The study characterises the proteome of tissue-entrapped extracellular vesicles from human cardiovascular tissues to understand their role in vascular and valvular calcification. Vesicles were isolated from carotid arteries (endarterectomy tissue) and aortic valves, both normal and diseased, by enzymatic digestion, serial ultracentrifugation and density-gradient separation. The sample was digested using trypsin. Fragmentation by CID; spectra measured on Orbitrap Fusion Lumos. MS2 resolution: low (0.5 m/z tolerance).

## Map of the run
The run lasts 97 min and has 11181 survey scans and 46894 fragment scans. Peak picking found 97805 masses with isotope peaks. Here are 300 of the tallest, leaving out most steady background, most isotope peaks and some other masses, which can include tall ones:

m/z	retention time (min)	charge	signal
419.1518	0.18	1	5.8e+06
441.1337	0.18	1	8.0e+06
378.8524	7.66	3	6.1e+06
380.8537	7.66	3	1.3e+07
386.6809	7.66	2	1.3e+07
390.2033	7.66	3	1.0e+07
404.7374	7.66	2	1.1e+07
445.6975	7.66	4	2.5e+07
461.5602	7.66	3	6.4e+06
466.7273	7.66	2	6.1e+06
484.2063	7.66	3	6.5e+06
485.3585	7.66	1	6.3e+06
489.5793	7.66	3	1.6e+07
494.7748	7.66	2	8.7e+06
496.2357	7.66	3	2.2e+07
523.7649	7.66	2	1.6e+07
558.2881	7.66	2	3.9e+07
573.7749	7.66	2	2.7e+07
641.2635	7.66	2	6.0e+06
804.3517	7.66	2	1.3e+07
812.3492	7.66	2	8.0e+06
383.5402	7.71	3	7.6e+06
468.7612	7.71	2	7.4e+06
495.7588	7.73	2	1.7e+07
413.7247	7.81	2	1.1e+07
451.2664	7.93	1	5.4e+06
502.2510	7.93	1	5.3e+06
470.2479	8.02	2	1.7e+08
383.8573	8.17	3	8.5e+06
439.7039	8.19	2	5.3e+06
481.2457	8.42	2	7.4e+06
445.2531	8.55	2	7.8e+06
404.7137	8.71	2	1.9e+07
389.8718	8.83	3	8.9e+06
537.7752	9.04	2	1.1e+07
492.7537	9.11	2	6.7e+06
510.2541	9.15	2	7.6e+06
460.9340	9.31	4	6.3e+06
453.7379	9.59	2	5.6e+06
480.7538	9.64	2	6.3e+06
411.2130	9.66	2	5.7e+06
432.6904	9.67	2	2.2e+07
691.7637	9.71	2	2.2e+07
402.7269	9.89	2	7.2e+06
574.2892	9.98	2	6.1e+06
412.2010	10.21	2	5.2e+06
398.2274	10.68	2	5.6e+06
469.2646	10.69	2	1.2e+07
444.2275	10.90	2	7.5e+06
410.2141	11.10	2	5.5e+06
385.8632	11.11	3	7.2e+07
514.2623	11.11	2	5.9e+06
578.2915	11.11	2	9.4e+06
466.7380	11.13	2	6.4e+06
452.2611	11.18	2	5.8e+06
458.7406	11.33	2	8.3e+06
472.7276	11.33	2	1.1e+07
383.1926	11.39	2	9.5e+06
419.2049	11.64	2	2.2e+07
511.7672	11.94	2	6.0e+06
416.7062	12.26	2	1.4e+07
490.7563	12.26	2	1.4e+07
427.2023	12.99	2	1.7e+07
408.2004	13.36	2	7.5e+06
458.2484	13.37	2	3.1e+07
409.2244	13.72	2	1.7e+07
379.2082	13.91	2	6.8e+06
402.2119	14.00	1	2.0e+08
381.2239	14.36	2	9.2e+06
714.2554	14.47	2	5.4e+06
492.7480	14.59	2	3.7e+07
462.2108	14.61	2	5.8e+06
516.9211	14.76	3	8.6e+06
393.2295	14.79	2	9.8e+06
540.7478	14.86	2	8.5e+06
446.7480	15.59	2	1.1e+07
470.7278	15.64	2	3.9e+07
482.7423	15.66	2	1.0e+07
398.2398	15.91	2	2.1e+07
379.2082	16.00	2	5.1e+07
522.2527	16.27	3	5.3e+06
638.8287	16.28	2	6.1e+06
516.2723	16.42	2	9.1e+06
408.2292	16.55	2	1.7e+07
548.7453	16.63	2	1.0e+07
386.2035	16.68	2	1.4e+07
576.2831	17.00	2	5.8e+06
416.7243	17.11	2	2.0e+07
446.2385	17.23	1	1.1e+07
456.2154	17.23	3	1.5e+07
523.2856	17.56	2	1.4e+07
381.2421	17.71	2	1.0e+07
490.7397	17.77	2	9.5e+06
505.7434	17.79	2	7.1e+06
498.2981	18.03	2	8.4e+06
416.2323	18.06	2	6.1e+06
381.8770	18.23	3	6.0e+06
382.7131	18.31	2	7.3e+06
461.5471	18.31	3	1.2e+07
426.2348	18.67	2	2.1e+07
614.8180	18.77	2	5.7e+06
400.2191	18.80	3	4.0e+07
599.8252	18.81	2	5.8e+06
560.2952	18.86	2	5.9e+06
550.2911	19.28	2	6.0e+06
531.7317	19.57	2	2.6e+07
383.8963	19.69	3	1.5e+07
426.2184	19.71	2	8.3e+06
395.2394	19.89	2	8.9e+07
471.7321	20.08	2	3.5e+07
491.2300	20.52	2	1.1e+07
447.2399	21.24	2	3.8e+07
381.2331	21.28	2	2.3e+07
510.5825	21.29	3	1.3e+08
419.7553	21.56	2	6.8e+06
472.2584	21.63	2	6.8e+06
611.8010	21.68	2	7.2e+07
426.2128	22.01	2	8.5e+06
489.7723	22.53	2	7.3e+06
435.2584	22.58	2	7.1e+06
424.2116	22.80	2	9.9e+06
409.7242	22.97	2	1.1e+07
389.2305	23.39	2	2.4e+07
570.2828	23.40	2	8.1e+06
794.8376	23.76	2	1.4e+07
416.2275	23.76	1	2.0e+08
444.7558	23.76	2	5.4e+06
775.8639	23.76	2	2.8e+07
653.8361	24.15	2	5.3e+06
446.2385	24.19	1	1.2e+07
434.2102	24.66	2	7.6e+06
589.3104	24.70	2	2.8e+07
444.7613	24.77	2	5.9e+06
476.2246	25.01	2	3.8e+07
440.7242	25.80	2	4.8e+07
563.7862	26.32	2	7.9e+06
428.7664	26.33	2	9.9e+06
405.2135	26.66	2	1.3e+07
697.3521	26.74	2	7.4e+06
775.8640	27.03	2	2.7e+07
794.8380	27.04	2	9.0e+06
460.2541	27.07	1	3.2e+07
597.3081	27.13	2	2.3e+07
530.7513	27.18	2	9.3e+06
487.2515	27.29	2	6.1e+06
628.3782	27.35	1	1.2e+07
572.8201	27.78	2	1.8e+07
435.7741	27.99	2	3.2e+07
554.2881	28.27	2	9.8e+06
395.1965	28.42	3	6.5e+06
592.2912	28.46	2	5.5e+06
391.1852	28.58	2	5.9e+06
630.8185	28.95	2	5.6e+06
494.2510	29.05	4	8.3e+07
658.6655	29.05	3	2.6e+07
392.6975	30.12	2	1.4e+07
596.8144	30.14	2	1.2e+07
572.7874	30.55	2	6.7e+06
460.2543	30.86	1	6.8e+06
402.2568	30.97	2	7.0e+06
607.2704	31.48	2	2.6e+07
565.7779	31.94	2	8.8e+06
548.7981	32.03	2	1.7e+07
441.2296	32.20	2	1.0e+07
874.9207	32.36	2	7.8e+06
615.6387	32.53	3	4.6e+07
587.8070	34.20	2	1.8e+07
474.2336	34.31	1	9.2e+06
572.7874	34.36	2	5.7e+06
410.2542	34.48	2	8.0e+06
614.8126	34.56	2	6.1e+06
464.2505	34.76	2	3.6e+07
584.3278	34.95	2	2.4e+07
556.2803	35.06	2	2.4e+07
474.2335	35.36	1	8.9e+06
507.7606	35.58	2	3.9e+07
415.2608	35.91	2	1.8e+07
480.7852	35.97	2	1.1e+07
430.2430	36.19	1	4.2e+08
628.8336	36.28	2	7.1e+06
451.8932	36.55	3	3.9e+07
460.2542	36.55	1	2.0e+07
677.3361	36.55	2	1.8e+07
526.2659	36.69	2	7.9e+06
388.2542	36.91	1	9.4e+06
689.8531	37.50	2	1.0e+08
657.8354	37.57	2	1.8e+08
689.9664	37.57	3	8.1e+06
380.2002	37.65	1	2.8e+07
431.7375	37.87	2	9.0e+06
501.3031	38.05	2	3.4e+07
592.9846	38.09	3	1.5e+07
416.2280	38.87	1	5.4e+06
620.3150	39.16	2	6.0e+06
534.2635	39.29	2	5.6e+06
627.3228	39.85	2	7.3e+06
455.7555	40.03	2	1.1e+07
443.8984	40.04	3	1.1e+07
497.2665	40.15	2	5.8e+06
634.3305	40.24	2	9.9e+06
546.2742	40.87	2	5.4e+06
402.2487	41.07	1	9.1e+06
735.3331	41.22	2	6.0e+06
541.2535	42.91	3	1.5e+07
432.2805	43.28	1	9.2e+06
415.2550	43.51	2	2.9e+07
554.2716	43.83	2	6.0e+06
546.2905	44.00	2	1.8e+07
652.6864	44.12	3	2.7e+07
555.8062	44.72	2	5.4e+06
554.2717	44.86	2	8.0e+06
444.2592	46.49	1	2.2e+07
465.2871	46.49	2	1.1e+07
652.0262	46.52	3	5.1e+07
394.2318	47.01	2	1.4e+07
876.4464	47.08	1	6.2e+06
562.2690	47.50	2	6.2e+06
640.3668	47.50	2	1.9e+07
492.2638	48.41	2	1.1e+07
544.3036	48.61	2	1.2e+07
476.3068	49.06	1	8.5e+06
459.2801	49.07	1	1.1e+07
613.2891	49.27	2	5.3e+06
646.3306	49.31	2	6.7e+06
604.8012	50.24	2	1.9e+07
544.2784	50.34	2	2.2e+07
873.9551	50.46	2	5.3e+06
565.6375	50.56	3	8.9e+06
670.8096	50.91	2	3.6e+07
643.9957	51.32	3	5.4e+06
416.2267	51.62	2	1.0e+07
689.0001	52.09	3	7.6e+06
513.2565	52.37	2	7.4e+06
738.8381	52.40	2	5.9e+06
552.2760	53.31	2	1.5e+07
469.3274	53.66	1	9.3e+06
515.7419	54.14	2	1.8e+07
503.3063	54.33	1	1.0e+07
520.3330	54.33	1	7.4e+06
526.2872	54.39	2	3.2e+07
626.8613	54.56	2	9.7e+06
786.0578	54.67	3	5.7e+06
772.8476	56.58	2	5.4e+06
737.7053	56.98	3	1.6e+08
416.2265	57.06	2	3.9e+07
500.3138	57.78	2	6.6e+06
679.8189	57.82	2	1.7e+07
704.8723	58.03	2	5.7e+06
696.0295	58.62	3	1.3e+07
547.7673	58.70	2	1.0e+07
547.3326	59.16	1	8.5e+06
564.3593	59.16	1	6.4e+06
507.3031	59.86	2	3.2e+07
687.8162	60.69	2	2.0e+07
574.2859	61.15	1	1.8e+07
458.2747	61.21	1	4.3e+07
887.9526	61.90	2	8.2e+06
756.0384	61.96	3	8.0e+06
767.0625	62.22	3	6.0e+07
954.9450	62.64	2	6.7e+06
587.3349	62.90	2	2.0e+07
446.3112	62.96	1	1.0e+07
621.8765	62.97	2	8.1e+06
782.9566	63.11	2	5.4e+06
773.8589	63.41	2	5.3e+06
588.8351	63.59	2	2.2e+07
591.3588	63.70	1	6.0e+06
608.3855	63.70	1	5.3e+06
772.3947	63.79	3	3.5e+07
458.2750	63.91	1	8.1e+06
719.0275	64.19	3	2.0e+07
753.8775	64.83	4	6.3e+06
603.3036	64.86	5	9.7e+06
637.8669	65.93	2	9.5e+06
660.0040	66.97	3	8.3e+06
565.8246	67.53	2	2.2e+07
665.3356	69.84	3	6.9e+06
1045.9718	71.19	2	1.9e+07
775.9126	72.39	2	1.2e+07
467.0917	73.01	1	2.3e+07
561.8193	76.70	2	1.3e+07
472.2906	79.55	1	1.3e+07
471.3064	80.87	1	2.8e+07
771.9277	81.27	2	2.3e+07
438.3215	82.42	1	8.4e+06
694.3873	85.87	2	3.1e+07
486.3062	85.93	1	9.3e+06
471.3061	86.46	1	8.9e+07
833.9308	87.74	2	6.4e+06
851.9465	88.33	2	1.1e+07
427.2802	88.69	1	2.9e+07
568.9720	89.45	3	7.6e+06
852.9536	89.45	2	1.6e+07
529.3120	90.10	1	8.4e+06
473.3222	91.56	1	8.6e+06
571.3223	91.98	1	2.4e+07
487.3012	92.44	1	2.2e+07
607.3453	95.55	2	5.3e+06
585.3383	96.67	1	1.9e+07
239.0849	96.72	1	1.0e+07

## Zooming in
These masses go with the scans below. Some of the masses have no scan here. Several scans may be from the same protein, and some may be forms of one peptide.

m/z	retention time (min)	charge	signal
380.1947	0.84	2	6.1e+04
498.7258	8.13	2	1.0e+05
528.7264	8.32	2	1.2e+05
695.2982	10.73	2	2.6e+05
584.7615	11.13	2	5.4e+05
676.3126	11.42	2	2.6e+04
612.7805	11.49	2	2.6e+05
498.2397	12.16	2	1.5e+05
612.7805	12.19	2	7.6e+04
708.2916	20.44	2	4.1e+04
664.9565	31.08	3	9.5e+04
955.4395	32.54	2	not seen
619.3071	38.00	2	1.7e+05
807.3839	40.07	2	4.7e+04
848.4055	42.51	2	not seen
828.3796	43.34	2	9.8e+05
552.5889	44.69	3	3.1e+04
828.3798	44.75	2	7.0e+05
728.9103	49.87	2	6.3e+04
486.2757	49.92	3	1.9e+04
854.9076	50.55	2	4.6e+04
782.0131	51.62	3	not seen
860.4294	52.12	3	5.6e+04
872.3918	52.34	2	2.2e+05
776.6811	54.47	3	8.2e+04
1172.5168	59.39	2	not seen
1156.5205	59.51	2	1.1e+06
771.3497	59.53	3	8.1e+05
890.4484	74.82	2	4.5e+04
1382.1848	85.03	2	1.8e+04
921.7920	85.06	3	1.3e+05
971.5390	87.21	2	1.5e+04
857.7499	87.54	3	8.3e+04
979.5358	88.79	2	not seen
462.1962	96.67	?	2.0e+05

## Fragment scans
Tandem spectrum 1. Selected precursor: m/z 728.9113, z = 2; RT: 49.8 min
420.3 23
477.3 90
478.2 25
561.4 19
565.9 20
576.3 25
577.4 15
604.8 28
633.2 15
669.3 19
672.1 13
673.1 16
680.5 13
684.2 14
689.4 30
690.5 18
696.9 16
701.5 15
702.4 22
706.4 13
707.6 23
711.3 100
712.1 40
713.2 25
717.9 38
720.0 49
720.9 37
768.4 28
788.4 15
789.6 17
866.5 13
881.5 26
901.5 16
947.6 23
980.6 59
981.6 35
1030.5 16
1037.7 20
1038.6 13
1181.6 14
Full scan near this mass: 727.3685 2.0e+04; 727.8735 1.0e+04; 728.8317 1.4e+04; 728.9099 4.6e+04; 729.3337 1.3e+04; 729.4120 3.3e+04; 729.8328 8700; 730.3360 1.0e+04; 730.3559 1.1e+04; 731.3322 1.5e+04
ID: GQIQEIVLVGGSTR
Match confidence: 0.99
Peak labels:
y4	420.3
y5	477.3
y5 M+1	478.2
y6	576.3
b6	669.3
y7	689.4
prec-H2O++	720.0
b7	768.4
y8	788.4
b8	881.5
y9	901.5
b9	980.6
b9 M+1	981.6
y10	1030.5
b10	1037.7
b10 M+1	1038.6
b12	1181.6

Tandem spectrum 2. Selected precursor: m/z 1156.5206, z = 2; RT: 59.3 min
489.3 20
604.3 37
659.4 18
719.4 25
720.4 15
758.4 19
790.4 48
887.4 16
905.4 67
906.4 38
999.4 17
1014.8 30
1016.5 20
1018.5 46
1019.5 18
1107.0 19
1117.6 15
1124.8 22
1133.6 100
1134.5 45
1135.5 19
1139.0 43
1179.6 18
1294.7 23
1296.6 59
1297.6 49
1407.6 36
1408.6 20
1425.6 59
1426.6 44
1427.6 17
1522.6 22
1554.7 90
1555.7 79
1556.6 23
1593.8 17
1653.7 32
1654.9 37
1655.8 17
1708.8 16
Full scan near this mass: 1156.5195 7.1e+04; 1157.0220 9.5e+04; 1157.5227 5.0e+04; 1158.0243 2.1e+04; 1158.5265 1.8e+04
ID: VWTSGQVEEYDLDADDINSR
Match confidence: 0.99
Peak labels:
y4	489.3
y5	604.3
b6	659.4
y6	719.4
b7	758.4
y7	790.4
b8 or y8-H2O	887.4
y8	905.4
y8 M+1	906.4
b9-NH3	999.4
b9	1016.5
y9	1018.5
y9 M+1	1019.5
y19++	1107.0
y10	1133.6
y10 M+1	1134.5
b10	1179.6
b11	1294.7
y11	1296.6
y11 M+1	1297.6
b12	1407.6
y12	1425.6
y12 M+1	1426.6
b13	1522.6
y13	1554.7
y13 M+1	1555.7
b14	1593.8
y14	1653.7
y14 M+1	1654.9
b15	1708.8

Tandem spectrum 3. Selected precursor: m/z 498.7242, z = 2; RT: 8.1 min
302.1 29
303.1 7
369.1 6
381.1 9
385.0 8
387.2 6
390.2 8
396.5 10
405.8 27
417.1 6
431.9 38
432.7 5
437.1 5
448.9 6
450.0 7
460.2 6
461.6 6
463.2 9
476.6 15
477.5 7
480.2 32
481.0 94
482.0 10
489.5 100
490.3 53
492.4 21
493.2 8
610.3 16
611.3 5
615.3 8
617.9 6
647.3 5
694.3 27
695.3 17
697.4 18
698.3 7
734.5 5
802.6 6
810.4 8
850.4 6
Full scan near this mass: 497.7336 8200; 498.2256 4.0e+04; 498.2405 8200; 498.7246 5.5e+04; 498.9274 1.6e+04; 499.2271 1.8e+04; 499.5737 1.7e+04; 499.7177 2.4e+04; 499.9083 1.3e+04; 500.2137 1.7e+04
ID: ADLSGM(diox)SGAR
Match confidence: 0.90
Peak labels:
b4-H2O	369.1
b4	387.2
y4	390.2
y8++	405.8
y9++	463.2
prec-H2O++	489.5
y6	610.3
y6 M+1	611.3
b7	694.3
y7	697.4
y7 M+1	698.3
y8	810.4

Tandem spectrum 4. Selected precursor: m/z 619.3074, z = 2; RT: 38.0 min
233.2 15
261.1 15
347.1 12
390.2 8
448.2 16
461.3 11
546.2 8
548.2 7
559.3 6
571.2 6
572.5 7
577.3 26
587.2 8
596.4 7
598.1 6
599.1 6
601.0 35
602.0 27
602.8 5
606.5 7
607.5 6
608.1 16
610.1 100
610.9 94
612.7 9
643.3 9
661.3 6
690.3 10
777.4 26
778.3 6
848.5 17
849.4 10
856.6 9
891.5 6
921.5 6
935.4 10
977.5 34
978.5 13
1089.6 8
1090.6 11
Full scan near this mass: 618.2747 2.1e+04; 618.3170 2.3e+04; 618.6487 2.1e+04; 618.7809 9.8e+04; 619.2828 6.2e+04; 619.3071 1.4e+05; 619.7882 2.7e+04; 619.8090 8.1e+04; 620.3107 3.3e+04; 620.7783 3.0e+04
ID: LFEASIETGDR
Match confidence: 0.99
Peak labels:
a2	233.2
b2	261.1
y3	347.1
b3	390.2
y4	448.2
b4	461.3
b5	548.2
y5-H2O	559.3
y5	577.3
prec-H2O++	610.1
b6-H2O	643.3
b6	661.3
y6	690.3
y7	777.4
y7 M+1	778.3
y8	848.5
y8 M+1	849.4
b8	891.5
y9	977.5
y9 M+1	978.5

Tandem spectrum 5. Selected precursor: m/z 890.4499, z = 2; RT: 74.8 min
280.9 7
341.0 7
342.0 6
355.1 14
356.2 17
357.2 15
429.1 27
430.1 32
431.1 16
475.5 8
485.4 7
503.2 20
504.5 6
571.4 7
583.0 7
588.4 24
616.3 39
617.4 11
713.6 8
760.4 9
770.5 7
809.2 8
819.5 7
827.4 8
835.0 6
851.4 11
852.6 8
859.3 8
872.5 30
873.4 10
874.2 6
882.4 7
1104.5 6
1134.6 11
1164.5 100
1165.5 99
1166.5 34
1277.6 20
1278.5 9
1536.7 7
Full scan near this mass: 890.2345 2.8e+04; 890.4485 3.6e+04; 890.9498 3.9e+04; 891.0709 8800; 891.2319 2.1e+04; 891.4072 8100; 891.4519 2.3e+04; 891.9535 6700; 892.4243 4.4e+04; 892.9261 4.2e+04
ID: LELFLPEEYP(ox)M(ox)AAPK
Match confidence: 0.65
Alternatives: LELFLPEEYPM(ox)AAP(ox)K 0.10
These differ only in where the modification sits.
Peak labels for the first candidate:
b3	356.2
b4-H2O	485.4
b4	503.2
y10++	583.0
a5	588.4
b5	616.3
b5 M+1	617.4
y13-H2O++	760.4
b9	1134.6
y10	1164.5
y11	1277.6
y11 M+1	1278.5
b13	1536.7

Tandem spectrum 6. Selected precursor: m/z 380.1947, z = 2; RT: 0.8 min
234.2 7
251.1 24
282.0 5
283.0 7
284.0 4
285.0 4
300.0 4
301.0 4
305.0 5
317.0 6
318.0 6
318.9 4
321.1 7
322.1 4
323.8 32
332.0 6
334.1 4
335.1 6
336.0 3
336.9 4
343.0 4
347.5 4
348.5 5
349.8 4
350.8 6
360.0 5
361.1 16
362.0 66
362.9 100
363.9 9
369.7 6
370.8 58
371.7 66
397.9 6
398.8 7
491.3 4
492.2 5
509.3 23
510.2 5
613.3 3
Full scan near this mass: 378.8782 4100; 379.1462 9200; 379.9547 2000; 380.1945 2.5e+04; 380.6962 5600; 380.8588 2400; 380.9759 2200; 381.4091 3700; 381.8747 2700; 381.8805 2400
ID: LHGMSSK
Match confidence: 0.95
Peak labels:
y2	234.2
b2	251.1
y3	321.1
y6++	323.8
prec-H2O++	370.8
y5-H2O	491.3
y5-NH3	492.2
y5	509.3
y5 M+1	510.2
b6	613.3

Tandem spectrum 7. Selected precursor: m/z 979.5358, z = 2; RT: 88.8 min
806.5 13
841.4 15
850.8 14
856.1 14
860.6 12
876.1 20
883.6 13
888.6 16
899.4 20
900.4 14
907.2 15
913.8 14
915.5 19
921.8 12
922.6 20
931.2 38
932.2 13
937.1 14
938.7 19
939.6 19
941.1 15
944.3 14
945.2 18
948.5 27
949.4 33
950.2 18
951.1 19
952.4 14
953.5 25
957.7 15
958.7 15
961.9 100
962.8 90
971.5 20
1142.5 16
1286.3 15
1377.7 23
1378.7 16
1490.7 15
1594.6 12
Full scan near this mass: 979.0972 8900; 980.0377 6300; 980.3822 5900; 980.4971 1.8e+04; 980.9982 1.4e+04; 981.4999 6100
ID: GSPVLTDSMGRVRILSGGR
Match confidence: 0.25
Alternatives: NQLILGVM(diox)GIDVALNDIK 0.10
The evidence is split between these peptides.
Peak labels for the first candidate:
b9	888.6
b10	945.2
y18++	951.1

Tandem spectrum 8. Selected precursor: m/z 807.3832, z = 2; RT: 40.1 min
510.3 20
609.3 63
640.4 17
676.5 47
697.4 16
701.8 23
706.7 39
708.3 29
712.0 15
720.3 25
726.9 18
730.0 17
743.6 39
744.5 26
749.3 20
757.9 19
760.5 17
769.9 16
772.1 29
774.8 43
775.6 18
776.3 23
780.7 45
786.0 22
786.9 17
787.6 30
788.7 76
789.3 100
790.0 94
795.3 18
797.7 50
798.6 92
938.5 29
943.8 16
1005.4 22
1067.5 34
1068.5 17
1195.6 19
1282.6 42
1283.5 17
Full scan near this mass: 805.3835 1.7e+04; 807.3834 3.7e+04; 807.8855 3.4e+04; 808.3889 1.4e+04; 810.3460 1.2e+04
ID: TTESQEETVVM(diox)SLK
Match confidence: 0.85
Peak labels:
y4	510.3
y5	609.3
y12-H2O++	697.4
y12++	706.7
y6	708.3
prec-H2O++	798.6
y8	938.5
b9	1005.4
y9	1067.5
y9 M+1	1068.5
y10	1195.6
y11	1282.6
y11 M+1	1283.5

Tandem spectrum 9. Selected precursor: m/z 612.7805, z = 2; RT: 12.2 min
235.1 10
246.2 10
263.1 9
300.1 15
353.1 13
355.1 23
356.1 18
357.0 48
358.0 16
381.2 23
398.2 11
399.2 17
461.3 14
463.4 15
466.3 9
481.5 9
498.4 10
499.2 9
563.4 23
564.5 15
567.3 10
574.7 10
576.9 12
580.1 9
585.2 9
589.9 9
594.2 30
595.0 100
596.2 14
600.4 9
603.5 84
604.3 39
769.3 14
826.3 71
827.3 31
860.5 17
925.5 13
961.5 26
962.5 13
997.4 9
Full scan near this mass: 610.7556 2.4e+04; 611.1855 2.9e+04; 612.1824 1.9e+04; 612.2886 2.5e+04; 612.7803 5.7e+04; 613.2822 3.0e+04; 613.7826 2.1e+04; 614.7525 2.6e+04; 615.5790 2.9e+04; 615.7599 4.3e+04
ID: EVAVGDSTGM(diox)AR
Match confidence: 0.85
Peak labels:
y2	246.2
b3	300.1
b4-H2O	381.2
b4	399.2
y9++	463.4
y4	466.3
y5	567.3
prec-H2O++	603.5
y7	769.3
y8	826.3
y8 M+1	827.3
y9	925.5

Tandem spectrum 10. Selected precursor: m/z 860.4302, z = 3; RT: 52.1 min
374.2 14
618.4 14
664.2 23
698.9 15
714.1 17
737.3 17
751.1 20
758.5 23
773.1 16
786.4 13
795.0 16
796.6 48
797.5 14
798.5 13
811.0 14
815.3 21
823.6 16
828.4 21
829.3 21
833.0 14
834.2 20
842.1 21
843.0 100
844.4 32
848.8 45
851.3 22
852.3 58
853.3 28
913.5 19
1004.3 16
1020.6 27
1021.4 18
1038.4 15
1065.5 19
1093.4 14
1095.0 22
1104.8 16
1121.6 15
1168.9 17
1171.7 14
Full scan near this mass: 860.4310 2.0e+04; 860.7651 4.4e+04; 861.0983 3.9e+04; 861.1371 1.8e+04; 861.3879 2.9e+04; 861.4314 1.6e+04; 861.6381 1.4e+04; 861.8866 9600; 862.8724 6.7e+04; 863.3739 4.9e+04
ID: LLISLSQGNRDESTNVDM(diox)SLAQR
Match confidence: 0.40
Peak labels:
y3	374.2
b12++	664.2
y6	737.3
b15++	815.3
y7	852.3
y7 M+1	853.3
y18++	1020.6
y9	1065.5

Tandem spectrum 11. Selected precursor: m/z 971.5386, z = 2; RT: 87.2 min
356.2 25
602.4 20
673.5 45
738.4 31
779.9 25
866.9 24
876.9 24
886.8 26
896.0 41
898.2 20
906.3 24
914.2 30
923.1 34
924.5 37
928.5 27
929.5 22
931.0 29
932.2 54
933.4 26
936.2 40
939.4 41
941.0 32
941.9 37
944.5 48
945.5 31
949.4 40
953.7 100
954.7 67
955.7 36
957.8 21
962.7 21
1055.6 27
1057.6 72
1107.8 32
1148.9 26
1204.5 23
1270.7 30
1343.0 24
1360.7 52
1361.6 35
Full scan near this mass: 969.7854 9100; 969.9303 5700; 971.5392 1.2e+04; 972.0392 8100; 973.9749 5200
ID: NQLILGVM(ox)GIDVALNDIK
Match confidence: 0.90
Peak labels:
b3	356.2
y5	602.4
y6	673.5
b7	738.4
b9-H2O	924.5
prec-H2O++	962.7
b10	1055.6
y10	1057.6
y11	1204.5
y13	1360.7
y13 M+1	1361.6

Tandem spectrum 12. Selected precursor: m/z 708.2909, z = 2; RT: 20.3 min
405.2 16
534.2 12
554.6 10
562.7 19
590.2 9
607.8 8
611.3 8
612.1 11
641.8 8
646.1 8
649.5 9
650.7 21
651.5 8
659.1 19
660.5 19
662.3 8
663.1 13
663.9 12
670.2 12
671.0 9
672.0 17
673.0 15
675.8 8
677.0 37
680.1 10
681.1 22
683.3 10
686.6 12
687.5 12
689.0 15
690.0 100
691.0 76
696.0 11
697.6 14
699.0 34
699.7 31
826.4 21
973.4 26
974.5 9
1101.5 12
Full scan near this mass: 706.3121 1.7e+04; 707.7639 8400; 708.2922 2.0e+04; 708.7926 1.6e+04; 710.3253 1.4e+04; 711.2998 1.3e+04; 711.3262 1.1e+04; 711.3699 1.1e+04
ID: GGAEQFM(diox)EETER
Match confidence: 0.90
Peak labels:
y3	405.2
y4	534.2
b6	590.2
y11++	680.1
prec-H2O++	699.0
y6	826.4
y7	973.4
y7 M+1	974.5
y8	1101.5

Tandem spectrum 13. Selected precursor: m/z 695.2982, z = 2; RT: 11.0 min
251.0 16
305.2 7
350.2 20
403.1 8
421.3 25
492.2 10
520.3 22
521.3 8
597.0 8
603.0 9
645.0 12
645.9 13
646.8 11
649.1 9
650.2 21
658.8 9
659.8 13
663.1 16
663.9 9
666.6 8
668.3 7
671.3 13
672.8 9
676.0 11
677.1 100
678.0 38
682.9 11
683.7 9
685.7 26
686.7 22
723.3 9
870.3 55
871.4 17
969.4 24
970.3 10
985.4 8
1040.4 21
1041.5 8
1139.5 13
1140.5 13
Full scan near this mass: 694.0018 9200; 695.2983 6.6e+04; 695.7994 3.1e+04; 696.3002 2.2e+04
ID: SM(diox)VAVM(ox)DSDTTGK
Match confidence: 0.90
Peak labels:
b2	251.0
y3	305.2
b3	350.2
b4-H2O	403.1
b4	421.3
a5	492.2
b5	520.3
y7	723.3
y8	870.3
y8 M+1	871.4
y9	969.4
y9 M+1	970.3
y10	1040.4
y10 M+1	1041.5
y11	1139.5

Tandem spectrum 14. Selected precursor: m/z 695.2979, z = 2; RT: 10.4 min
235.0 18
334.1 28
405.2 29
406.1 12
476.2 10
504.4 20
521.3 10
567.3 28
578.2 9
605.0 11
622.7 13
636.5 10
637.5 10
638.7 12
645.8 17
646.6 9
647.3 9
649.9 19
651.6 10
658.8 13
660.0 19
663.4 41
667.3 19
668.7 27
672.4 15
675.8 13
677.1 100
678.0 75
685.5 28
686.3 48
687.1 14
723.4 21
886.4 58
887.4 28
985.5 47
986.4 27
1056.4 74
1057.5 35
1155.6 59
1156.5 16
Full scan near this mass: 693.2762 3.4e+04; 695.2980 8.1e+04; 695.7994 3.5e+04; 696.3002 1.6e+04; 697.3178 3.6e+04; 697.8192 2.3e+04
ID: SM(ox)VAVM(diox)DSDTTGK
Match confidence: 0.90
Peak labels:
b2	235.0
b3	334.1
b4	405.2
b5	504.4
y5	521.3
b6	667.3
prec-H2O++	686.3
y7	723.4
y8	886.4
y8 M+1	887.4
y9	985.5
y9 M+1	986.4
y10	1056.4
y10 M+1	1057.5
y11	1155.6
y11 M+1	1156.5

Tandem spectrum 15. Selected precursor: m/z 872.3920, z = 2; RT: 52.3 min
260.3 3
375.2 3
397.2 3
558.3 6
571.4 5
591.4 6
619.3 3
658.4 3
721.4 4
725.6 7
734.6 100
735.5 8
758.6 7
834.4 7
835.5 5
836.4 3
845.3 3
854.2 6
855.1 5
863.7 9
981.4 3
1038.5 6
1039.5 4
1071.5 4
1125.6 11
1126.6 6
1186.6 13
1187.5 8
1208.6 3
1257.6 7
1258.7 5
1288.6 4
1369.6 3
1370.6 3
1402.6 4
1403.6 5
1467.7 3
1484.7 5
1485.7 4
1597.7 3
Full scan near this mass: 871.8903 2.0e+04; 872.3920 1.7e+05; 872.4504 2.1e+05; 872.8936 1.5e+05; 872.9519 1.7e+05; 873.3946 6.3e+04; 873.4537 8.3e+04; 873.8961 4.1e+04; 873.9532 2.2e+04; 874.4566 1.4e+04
ID: IDINM(diox)SGFNETDDLK
Match confidence: 0.90
Peak labels:
y2	260.3
y3	375.2
y5	591.4
b5	619.3
y13++	758.6
y7	834.4
y7 M+1	835.5
prec-H2O++	863.7
y8	981.4
y9	1038.5
y9 M+1	1039.5
y10	1125.6
y10 M+1	1126.6
y11	1288.6
b12	1369.6
y12	1402.6
b13-NH3	1467.7
b13	1484.7
b13 M+1	1485.7
b14	1597.7

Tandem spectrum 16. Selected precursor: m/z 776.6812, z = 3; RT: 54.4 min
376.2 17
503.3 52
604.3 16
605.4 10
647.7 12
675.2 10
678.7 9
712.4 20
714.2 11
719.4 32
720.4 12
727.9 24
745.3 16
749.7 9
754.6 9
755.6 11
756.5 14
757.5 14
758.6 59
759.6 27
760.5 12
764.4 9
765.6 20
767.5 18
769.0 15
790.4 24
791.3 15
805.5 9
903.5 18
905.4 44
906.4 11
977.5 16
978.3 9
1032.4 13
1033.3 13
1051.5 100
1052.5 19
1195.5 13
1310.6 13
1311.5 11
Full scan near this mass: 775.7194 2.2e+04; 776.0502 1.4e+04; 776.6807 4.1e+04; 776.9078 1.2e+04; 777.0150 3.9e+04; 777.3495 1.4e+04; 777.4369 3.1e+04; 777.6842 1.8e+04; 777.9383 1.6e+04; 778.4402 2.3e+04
Relative to scan 2, the neutral mass is about 16.00 Da heavier. Recurring here: that scan's y5, y6, y7 and y8. Shifted by that mass: scan 2's b6 to 675.2, b9 to 1032.4, b10 to 1195.5, b11 to 1310.6.
ID: VW(ox)TSGQVEEYDLDADDINSR
Match confidence: 0.65
Peak labels:
y3	376.2
y5	604.3
b6	675.2
b12++	712.4
y6	719.4
y6 M+1	720.4
b7-H2O	756.5
y13-H2O++	769.0
y7	790.4
y7 M+1	791.3
b14++	805.5
b8	903.5
y8	905.4
y8 M+1	906.4
b9	1032.4
b10	1195.5
b11	1310.6
b11 M+1	1311.5

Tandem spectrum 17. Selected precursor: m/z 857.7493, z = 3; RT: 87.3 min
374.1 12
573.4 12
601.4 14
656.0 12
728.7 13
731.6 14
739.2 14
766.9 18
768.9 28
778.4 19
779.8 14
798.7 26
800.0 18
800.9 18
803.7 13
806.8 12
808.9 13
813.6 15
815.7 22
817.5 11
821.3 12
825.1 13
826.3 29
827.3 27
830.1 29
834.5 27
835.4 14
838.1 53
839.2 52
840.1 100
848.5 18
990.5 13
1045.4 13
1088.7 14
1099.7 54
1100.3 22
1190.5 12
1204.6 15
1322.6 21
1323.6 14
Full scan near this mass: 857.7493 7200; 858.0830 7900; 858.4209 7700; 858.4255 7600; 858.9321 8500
ID: LFAQLAGDDM(diox)EVSATELM(ox)NILNK
Match confidence: 0.35
Peak labels:
y3	374.1
b5	573.4
y5	601.4
y13++	739.2
y14++	821.3
y8	990.5
b20++	1099.7
b12	1322.6
b12 M+1	1323.6

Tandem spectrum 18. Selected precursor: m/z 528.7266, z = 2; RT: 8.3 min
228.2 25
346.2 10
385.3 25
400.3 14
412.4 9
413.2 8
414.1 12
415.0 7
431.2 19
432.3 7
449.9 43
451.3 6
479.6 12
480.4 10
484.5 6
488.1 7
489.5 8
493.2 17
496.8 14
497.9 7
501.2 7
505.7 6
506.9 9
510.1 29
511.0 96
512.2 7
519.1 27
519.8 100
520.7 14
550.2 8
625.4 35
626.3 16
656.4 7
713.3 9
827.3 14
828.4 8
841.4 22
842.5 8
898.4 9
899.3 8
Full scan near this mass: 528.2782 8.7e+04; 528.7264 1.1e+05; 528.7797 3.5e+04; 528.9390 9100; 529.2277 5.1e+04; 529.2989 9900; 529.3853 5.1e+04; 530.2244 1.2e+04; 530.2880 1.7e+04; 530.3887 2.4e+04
ID: ASANM(diox)DLM(ox)R
Match confidence: 0.90
Peak labels:
y6++	414.1
y7++	449.9
y8++	493.2
prec-H2O++	519.8
y4	550.2
y5	713.3
y6	827.3
y6 M+1	828.4
y7	898.4

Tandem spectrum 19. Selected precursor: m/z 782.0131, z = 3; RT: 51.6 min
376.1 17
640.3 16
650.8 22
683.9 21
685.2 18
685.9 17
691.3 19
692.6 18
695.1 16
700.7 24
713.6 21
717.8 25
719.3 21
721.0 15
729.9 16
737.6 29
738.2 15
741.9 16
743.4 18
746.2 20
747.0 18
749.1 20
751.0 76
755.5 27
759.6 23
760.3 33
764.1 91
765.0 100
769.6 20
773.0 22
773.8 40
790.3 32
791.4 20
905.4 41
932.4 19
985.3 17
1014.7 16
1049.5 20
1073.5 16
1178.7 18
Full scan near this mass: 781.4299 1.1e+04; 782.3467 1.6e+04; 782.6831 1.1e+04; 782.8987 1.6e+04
ID: VW(diox)TSGQVEEYDLDADDINSR
Match confidence: 0.35
Peak labels:
y3	376.1
b6	691.3
y12++	713.6
y6	719.3
y7 or b7	790.3
y8	905.4

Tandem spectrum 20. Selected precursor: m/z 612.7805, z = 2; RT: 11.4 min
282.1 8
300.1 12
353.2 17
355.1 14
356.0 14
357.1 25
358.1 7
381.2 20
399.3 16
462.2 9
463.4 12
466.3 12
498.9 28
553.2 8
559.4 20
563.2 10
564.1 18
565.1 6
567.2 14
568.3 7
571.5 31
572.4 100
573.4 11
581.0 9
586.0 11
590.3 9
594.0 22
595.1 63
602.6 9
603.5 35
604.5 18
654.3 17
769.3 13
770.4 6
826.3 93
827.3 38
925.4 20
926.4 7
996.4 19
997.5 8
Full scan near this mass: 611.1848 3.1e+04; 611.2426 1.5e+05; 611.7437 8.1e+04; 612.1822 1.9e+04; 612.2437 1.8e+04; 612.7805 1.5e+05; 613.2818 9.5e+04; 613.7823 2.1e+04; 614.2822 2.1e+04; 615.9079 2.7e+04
The same precursor as scan 9. The peaks in common include scan 9's b3, b4, y4, y5, y7, y8, y9 and y9++.
ID: EVAVGDSTGM(diox)AR
Match confidence: 0.85
Peak labels:
b3-H2O	282.1
b3	300.1
b4-H2O	381.2
b4	399.3
y9++	463.4
y4	466.3
y10++	498.9
b6-H2O	553.2
y5	567.2
b6	571.5
prec-H2O++	603.5
y6	654.3
y7	769.3
y7 M+1	770.4
y8	826.3
y8 M+1	827.3
y9	925.4
y9 M+1	926.4
y10	996.4
y10 M+1	997.5

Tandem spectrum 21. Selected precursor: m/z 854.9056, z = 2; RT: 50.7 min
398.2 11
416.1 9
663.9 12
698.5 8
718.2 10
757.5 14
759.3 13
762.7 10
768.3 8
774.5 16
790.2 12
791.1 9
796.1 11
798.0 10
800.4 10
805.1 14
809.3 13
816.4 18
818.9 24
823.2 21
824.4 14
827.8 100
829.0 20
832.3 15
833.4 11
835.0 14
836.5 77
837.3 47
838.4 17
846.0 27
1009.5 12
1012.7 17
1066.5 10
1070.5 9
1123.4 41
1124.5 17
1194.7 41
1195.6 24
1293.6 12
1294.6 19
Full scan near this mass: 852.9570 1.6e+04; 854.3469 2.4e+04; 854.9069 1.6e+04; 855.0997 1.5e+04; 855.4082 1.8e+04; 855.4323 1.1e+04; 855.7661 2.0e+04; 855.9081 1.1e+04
ID: NDSVVAGGGAIEM(diox)ELSK
Match confidence: 0.85
Peak labels:
b4-H2O	398.2
b4	416.1
b9	757.5
y6	768.3
y16++	798.0
prec-H2O++	846.0
y9	1009.5
y10	1066.5
b12	1070.5
y11	1123.4
y11 M+1	1124.5
y12	1194.7
y12 M+1	1195.6
y13	1293.6

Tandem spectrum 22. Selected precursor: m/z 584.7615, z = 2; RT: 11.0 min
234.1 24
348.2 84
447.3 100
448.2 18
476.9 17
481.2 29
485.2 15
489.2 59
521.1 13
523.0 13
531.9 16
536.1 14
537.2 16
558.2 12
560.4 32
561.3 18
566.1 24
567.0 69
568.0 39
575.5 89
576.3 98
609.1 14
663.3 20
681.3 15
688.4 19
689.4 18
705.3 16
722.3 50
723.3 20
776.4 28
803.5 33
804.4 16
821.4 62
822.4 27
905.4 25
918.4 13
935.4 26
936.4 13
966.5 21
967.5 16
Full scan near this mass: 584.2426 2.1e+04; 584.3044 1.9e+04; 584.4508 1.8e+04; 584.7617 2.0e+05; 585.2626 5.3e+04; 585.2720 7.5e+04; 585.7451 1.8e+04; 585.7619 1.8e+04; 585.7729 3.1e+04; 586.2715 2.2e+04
ID: SDM(diox)DQIVNSK
Match confidence: 0.90
Peak labels:
y2	234.1
y3	348.2
y4	447.3
y4 M+1	448.2
b4	481.2
y5	560.4
prec-H2O++	575.5
b5	609.1
y6	688.4
b6-NH3	705.3
b6	722.3
b6 M+1	723.3
y7	803.5
y7 M+1	804.4
b7	821.4
b7 M+1	822.4
b8-NH3	918.4
b8	935.4
b8 M+1	936.4
y8	966.5
y8 M+1	967.5

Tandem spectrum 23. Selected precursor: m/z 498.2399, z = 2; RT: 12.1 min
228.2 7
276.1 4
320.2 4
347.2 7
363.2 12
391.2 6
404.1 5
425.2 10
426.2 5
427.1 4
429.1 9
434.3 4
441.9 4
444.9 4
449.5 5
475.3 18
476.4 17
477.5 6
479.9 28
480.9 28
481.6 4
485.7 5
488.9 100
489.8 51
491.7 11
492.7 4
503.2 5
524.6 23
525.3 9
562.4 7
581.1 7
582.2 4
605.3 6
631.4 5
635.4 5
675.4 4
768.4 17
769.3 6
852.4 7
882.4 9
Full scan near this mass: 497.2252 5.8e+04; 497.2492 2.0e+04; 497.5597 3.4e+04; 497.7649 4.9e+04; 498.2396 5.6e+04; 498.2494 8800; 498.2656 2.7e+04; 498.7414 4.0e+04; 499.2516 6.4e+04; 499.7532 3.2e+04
ID: LNM(diox)ELSEK
Match confidence: 0.90
Peak labels:
b2	228.2
y2	276.1
y3 or a3	363.2
b3	391.2
prec-H2O++	488.9
b4-NH3	503.2
y6	768.4
y6 M+1	769.3
y7	882.4

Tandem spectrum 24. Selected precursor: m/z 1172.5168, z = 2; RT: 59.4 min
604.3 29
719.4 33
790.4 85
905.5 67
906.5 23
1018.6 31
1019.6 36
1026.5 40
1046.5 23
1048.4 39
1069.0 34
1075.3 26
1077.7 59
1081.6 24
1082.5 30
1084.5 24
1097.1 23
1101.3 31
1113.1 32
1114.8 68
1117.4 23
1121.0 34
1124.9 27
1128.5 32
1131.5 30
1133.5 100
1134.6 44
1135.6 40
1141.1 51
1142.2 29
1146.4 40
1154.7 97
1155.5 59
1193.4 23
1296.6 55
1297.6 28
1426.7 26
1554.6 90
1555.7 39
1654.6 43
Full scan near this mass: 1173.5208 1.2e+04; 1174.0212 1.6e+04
ID: VW(diox)TSGQVEEYDLDADDINSR
Match confidence: 0.35
Peak labels:
y5	604.3
y6	719.4
y7 or b7	790.4
y8	905.5
y8 M+1	906.5
y9	1018.6
b9	1048.4
y10	1133.5
y10 M+1	1134.6
b10-H2O	1193.4
y11	1296.6
y11 M+1	1297.6
y13	1554.6
y13 M+1	1555.7

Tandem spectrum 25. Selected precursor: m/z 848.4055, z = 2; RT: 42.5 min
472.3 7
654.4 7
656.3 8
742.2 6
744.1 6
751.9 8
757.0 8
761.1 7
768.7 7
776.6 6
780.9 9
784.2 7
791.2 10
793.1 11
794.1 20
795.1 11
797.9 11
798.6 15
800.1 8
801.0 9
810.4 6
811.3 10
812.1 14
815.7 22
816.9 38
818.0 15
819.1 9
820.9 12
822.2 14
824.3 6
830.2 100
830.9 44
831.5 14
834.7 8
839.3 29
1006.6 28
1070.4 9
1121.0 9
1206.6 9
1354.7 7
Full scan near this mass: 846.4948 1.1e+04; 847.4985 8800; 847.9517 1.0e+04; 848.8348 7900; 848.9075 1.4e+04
ID: NQVAM(diox)NPTNTIFDAK
Match confidence: 0.40
Peak labels:
y14++ or y7-NH3	791.2
prec-H2O++	839.3
y9	1006.6
y12	1354.7

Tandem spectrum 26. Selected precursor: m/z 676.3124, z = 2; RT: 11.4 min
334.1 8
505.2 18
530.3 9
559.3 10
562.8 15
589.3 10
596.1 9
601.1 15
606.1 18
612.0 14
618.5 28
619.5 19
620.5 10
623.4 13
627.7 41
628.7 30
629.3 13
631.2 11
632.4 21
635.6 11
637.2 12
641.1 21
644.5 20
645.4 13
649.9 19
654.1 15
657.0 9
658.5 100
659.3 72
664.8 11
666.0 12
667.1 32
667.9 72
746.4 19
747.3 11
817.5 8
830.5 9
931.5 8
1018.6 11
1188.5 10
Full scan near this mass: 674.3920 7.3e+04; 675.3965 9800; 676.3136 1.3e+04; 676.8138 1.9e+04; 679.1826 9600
ID: AM(diox)VSNAQLDNEK
Match confidence: 0.90
Peak labels:
b3	334.1
y4	505.2
y10++	559.3
b6-NH3	589.3
b6	606.1
y5	618.5
y11++	641.1
prec-H2O++	667.1
y6	746.4
y6 M+1	747.3
y7	817.5
b8-NH3	830.5
y8	931.5
y9	1018.6
b11-NH3	1188.5

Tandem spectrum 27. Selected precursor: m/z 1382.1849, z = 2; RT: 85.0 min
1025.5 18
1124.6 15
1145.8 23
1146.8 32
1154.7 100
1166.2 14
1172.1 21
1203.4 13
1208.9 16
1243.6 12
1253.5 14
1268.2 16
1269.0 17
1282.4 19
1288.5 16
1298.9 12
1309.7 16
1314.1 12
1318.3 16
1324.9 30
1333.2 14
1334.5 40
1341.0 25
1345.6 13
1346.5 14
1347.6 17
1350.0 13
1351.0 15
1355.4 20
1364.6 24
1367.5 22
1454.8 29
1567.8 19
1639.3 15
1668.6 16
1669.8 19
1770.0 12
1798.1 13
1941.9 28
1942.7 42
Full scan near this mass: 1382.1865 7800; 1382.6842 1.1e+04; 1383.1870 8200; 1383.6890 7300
ID: ASAILPGVLGSETLSNEVFQESEEEK
Match confidence: 0.90
Peak labels:
y8	1025.5
y9	1124.6
y21++	1154.7
y10	1253.5
b14	1309.7
y11	1367.5
y12	1454.8
y13	1567.8
y14	1668.6
y14 M+1	1669.8
y17	1941.9

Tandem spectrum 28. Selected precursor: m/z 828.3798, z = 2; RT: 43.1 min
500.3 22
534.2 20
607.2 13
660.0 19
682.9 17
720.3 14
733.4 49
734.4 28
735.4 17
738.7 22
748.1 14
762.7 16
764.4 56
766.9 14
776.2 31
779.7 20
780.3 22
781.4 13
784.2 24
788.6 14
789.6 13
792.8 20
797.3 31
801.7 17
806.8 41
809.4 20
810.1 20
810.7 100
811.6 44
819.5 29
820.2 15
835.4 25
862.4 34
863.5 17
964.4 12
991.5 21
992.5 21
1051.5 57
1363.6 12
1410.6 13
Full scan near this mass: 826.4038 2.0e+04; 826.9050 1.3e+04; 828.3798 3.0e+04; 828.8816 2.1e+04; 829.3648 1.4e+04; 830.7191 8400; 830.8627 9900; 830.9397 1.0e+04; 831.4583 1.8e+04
ID: EM(diox)SGDLEEGM(ox)LAVVK
Match confidence: 0.40
Peak labels:
b5-H2O	534.2
y7	733.4
y7 M+1	734.4
b7-H2O	776.2
prec-H2O++	819.5
prec-NH3++	820.2
y8	862.4
y8 M+1	863.5
y9	991.5
y13	1363.6
b13	1410.6

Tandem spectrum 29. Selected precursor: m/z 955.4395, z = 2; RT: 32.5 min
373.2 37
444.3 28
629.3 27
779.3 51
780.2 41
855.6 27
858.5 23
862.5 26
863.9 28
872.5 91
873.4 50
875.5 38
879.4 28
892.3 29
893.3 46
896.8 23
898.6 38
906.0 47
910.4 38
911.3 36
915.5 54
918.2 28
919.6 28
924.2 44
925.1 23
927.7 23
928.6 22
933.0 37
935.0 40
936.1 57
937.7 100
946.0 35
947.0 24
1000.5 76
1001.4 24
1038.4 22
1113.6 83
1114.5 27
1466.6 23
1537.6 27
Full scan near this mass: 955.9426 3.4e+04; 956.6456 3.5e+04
ID: EAYM(diox)GNVLQGGEGQAPTR
Match confidence: 0.35
Peak labels:
y3	373.2
y4	444.3
y6	629.3
b7-H2O	779.3
y16++	855.6
y9	872.5
y9 M+1	873.4
b8-H2O	892.3
b8-NH3	893.3
b8	910.4
y10	1000.5
y10 M+1	1001.4
b9	1038.4
y11	1113.6
y11 M+1	1114.5
b14	1466.6
b15	1537.6

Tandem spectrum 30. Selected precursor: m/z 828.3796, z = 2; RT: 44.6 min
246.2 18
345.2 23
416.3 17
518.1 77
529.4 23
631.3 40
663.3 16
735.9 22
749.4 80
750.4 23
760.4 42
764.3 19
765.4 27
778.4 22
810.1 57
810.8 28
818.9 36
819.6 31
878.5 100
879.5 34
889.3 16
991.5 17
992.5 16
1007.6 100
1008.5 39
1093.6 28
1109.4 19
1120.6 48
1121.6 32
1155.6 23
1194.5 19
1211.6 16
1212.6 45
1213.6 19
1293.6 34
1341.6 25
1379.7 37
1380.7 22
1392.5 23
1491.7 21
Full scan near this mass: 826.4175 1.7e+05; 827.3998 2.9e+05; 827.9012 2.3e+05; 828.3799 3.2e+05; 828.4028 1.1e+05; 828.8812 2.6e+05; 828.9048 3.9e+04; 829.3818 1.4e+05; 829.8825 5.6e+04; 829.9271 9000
ID: EM(ox)SGDLEEGM(diox)LAVVK
Match confidence: 0.90
Peak labels:
y2	246.2
y3	345.2
y4	416.3
b5-H2O	518.1
y5	529.4
b6-H2O	631.3
y7	749.4
y7 M+1	750.4
b7-H2O	760.4
y14++	764.3
b7	778.4
prec-H2O++	819.6
y8	878.5
y8 M+1	879.5
b8-H2O	889.3
y9	1007.6
y9 M+1	1008.5
b10-H2O	1109.4
y10	1120.6
y10 M+1	1121.6
b12-H2O	1293.6
y13	1379.7
y13 M+1	1380.7
b13-H2O	1392.5
b14-H2O	1491.7

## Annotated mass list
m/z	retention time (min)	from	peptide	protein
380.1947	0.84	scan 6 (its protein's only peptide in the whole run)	LHGMSSK	GPATCH2 (rests on one peptide)
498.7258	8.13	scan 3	ADLSGM(diox)SGAR	SERPINB1
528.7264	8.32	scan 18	ASANM(diox)DLM(ox)R	LAP3
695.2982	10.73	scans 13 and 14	SM(ox)VAVM(diox)DSDTTGK	CAPNS1
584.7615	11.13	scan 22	SDM(diox)DQIVNSK	NIBAN1
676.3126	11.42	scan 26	AM(diox)VSNAQLDNEK	LRRFIP1 (or a close relative)
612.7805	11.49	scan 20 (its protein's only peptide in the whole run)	EVAVGDSTGM(diox)AR	LOXL1 (rests on one peptide)
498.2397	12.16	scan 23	LNM(diox)ELSEK	ERP29
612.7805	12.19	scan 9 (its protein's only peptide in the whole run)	EVAVGDSTGM(diox)AR	LOXL1 (rests on one peptide)
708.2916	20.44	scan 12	GGAEQFM(diox)EETER	CCT7
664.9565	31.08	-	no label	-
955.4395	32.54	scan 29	EAYM(diox)GNVLQGGEGQAPTR (only a guess)	ACAT1, if the peptide is right
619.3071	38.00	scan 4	LFEASIETGDR	LAP3
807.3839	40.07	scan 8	TTESQEETVVM(diox)SLK	CALD1
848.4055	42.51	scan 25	NQVAM(diox)NPTNTIFDAK (only a guess)	HSPA2, if the peptide is right
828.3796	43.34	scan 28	EM(diox)SGDLEEGM(ox)LAVVK (only a guess)	ANXA11, if the peptide is right
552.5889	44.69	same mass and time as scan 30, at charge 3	EM(ox)SGDLEEGM(diox)LAVVK	ANXA11
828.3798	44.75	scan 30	EM(ox)SGDLEEGM(diox)LAVVK	ANXA11
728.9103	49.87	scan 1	GQIQEIVLVGGSTR	HSPA2
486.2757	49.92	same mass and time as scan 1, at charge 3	GQIQEIVLVGGSTR	HSPA2
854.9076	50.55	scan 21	NDSVVAGGGAIEM(diox)ELSK	CCT7
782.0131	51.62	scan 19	VW(diox)TSGQVEEYDLDADDINSR (only a guess)	AQP1, if the peptide is right
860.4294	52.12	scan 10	LLISLSQGNRDESTNVDM(diox)SLAQR (only a guess)	ANXA11, if the peptide is right
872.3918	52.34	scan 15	IDINM(diox)SGFNETDDLK	PLS3
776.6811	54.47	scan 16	VW(ox)TSGQVEEYDLDADDINSR (uncertain)	AQP1, if the peptide is right
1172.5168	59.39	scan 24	VW(diox)TSGQVEEYDLDADDINSR (only a guess)	AQP1, if the peptide is right
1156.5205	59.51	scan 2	VWTSGQVEEYDLDADDINSR	AQP1
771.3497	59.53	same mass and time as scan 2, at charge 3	VWTSGQVEEYDLDADDINSR	AQP1
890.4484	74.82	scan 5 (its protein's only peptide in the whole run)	LELFLPEEYP(ox)M(ox)AAPK (uncertain)	UBE2N, if the peptide is right (rests on one peptide)
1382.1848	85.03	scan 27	ASAILPGVLGSETLSNEVFQESEEEK	NIBAN1
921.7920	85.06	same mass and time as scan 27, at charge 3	ASAILPGVLGSETLSNEVFQESEEEK	NIBAN1
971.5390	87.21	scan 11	NQLILGVM(ox)GIDVALNDIK	CACNA2D2
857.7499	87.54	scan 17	LFAQLAGDDM(diox)EVSATELM(ox)NILNK (only a guess)	CAPNS1, if the peptide is right
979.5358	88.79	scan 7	GSPVLTDSMGRVRILSGGR (only a guess)	-
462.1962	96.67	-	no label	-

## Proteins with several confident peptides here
- Scans 4 and 18: 2 peptides of Cytosol aminopeptidase (LAP3, P28838). These scans cover residues 295-303 and 418-428 of its 519 residues.
- Scans 12 and 21: 2 peptides of T-complex protein 1 subunit eta (CCT7, Q99832). These scans cover residues 376-387 and 402-418 of its 543 residues.
- Scans 22 and 27: 2 peptides of Protein Niban 1 (NIBAN1, Q9BZQ8). These scans cover residues 311-320 and 601-626 of its 928 residues.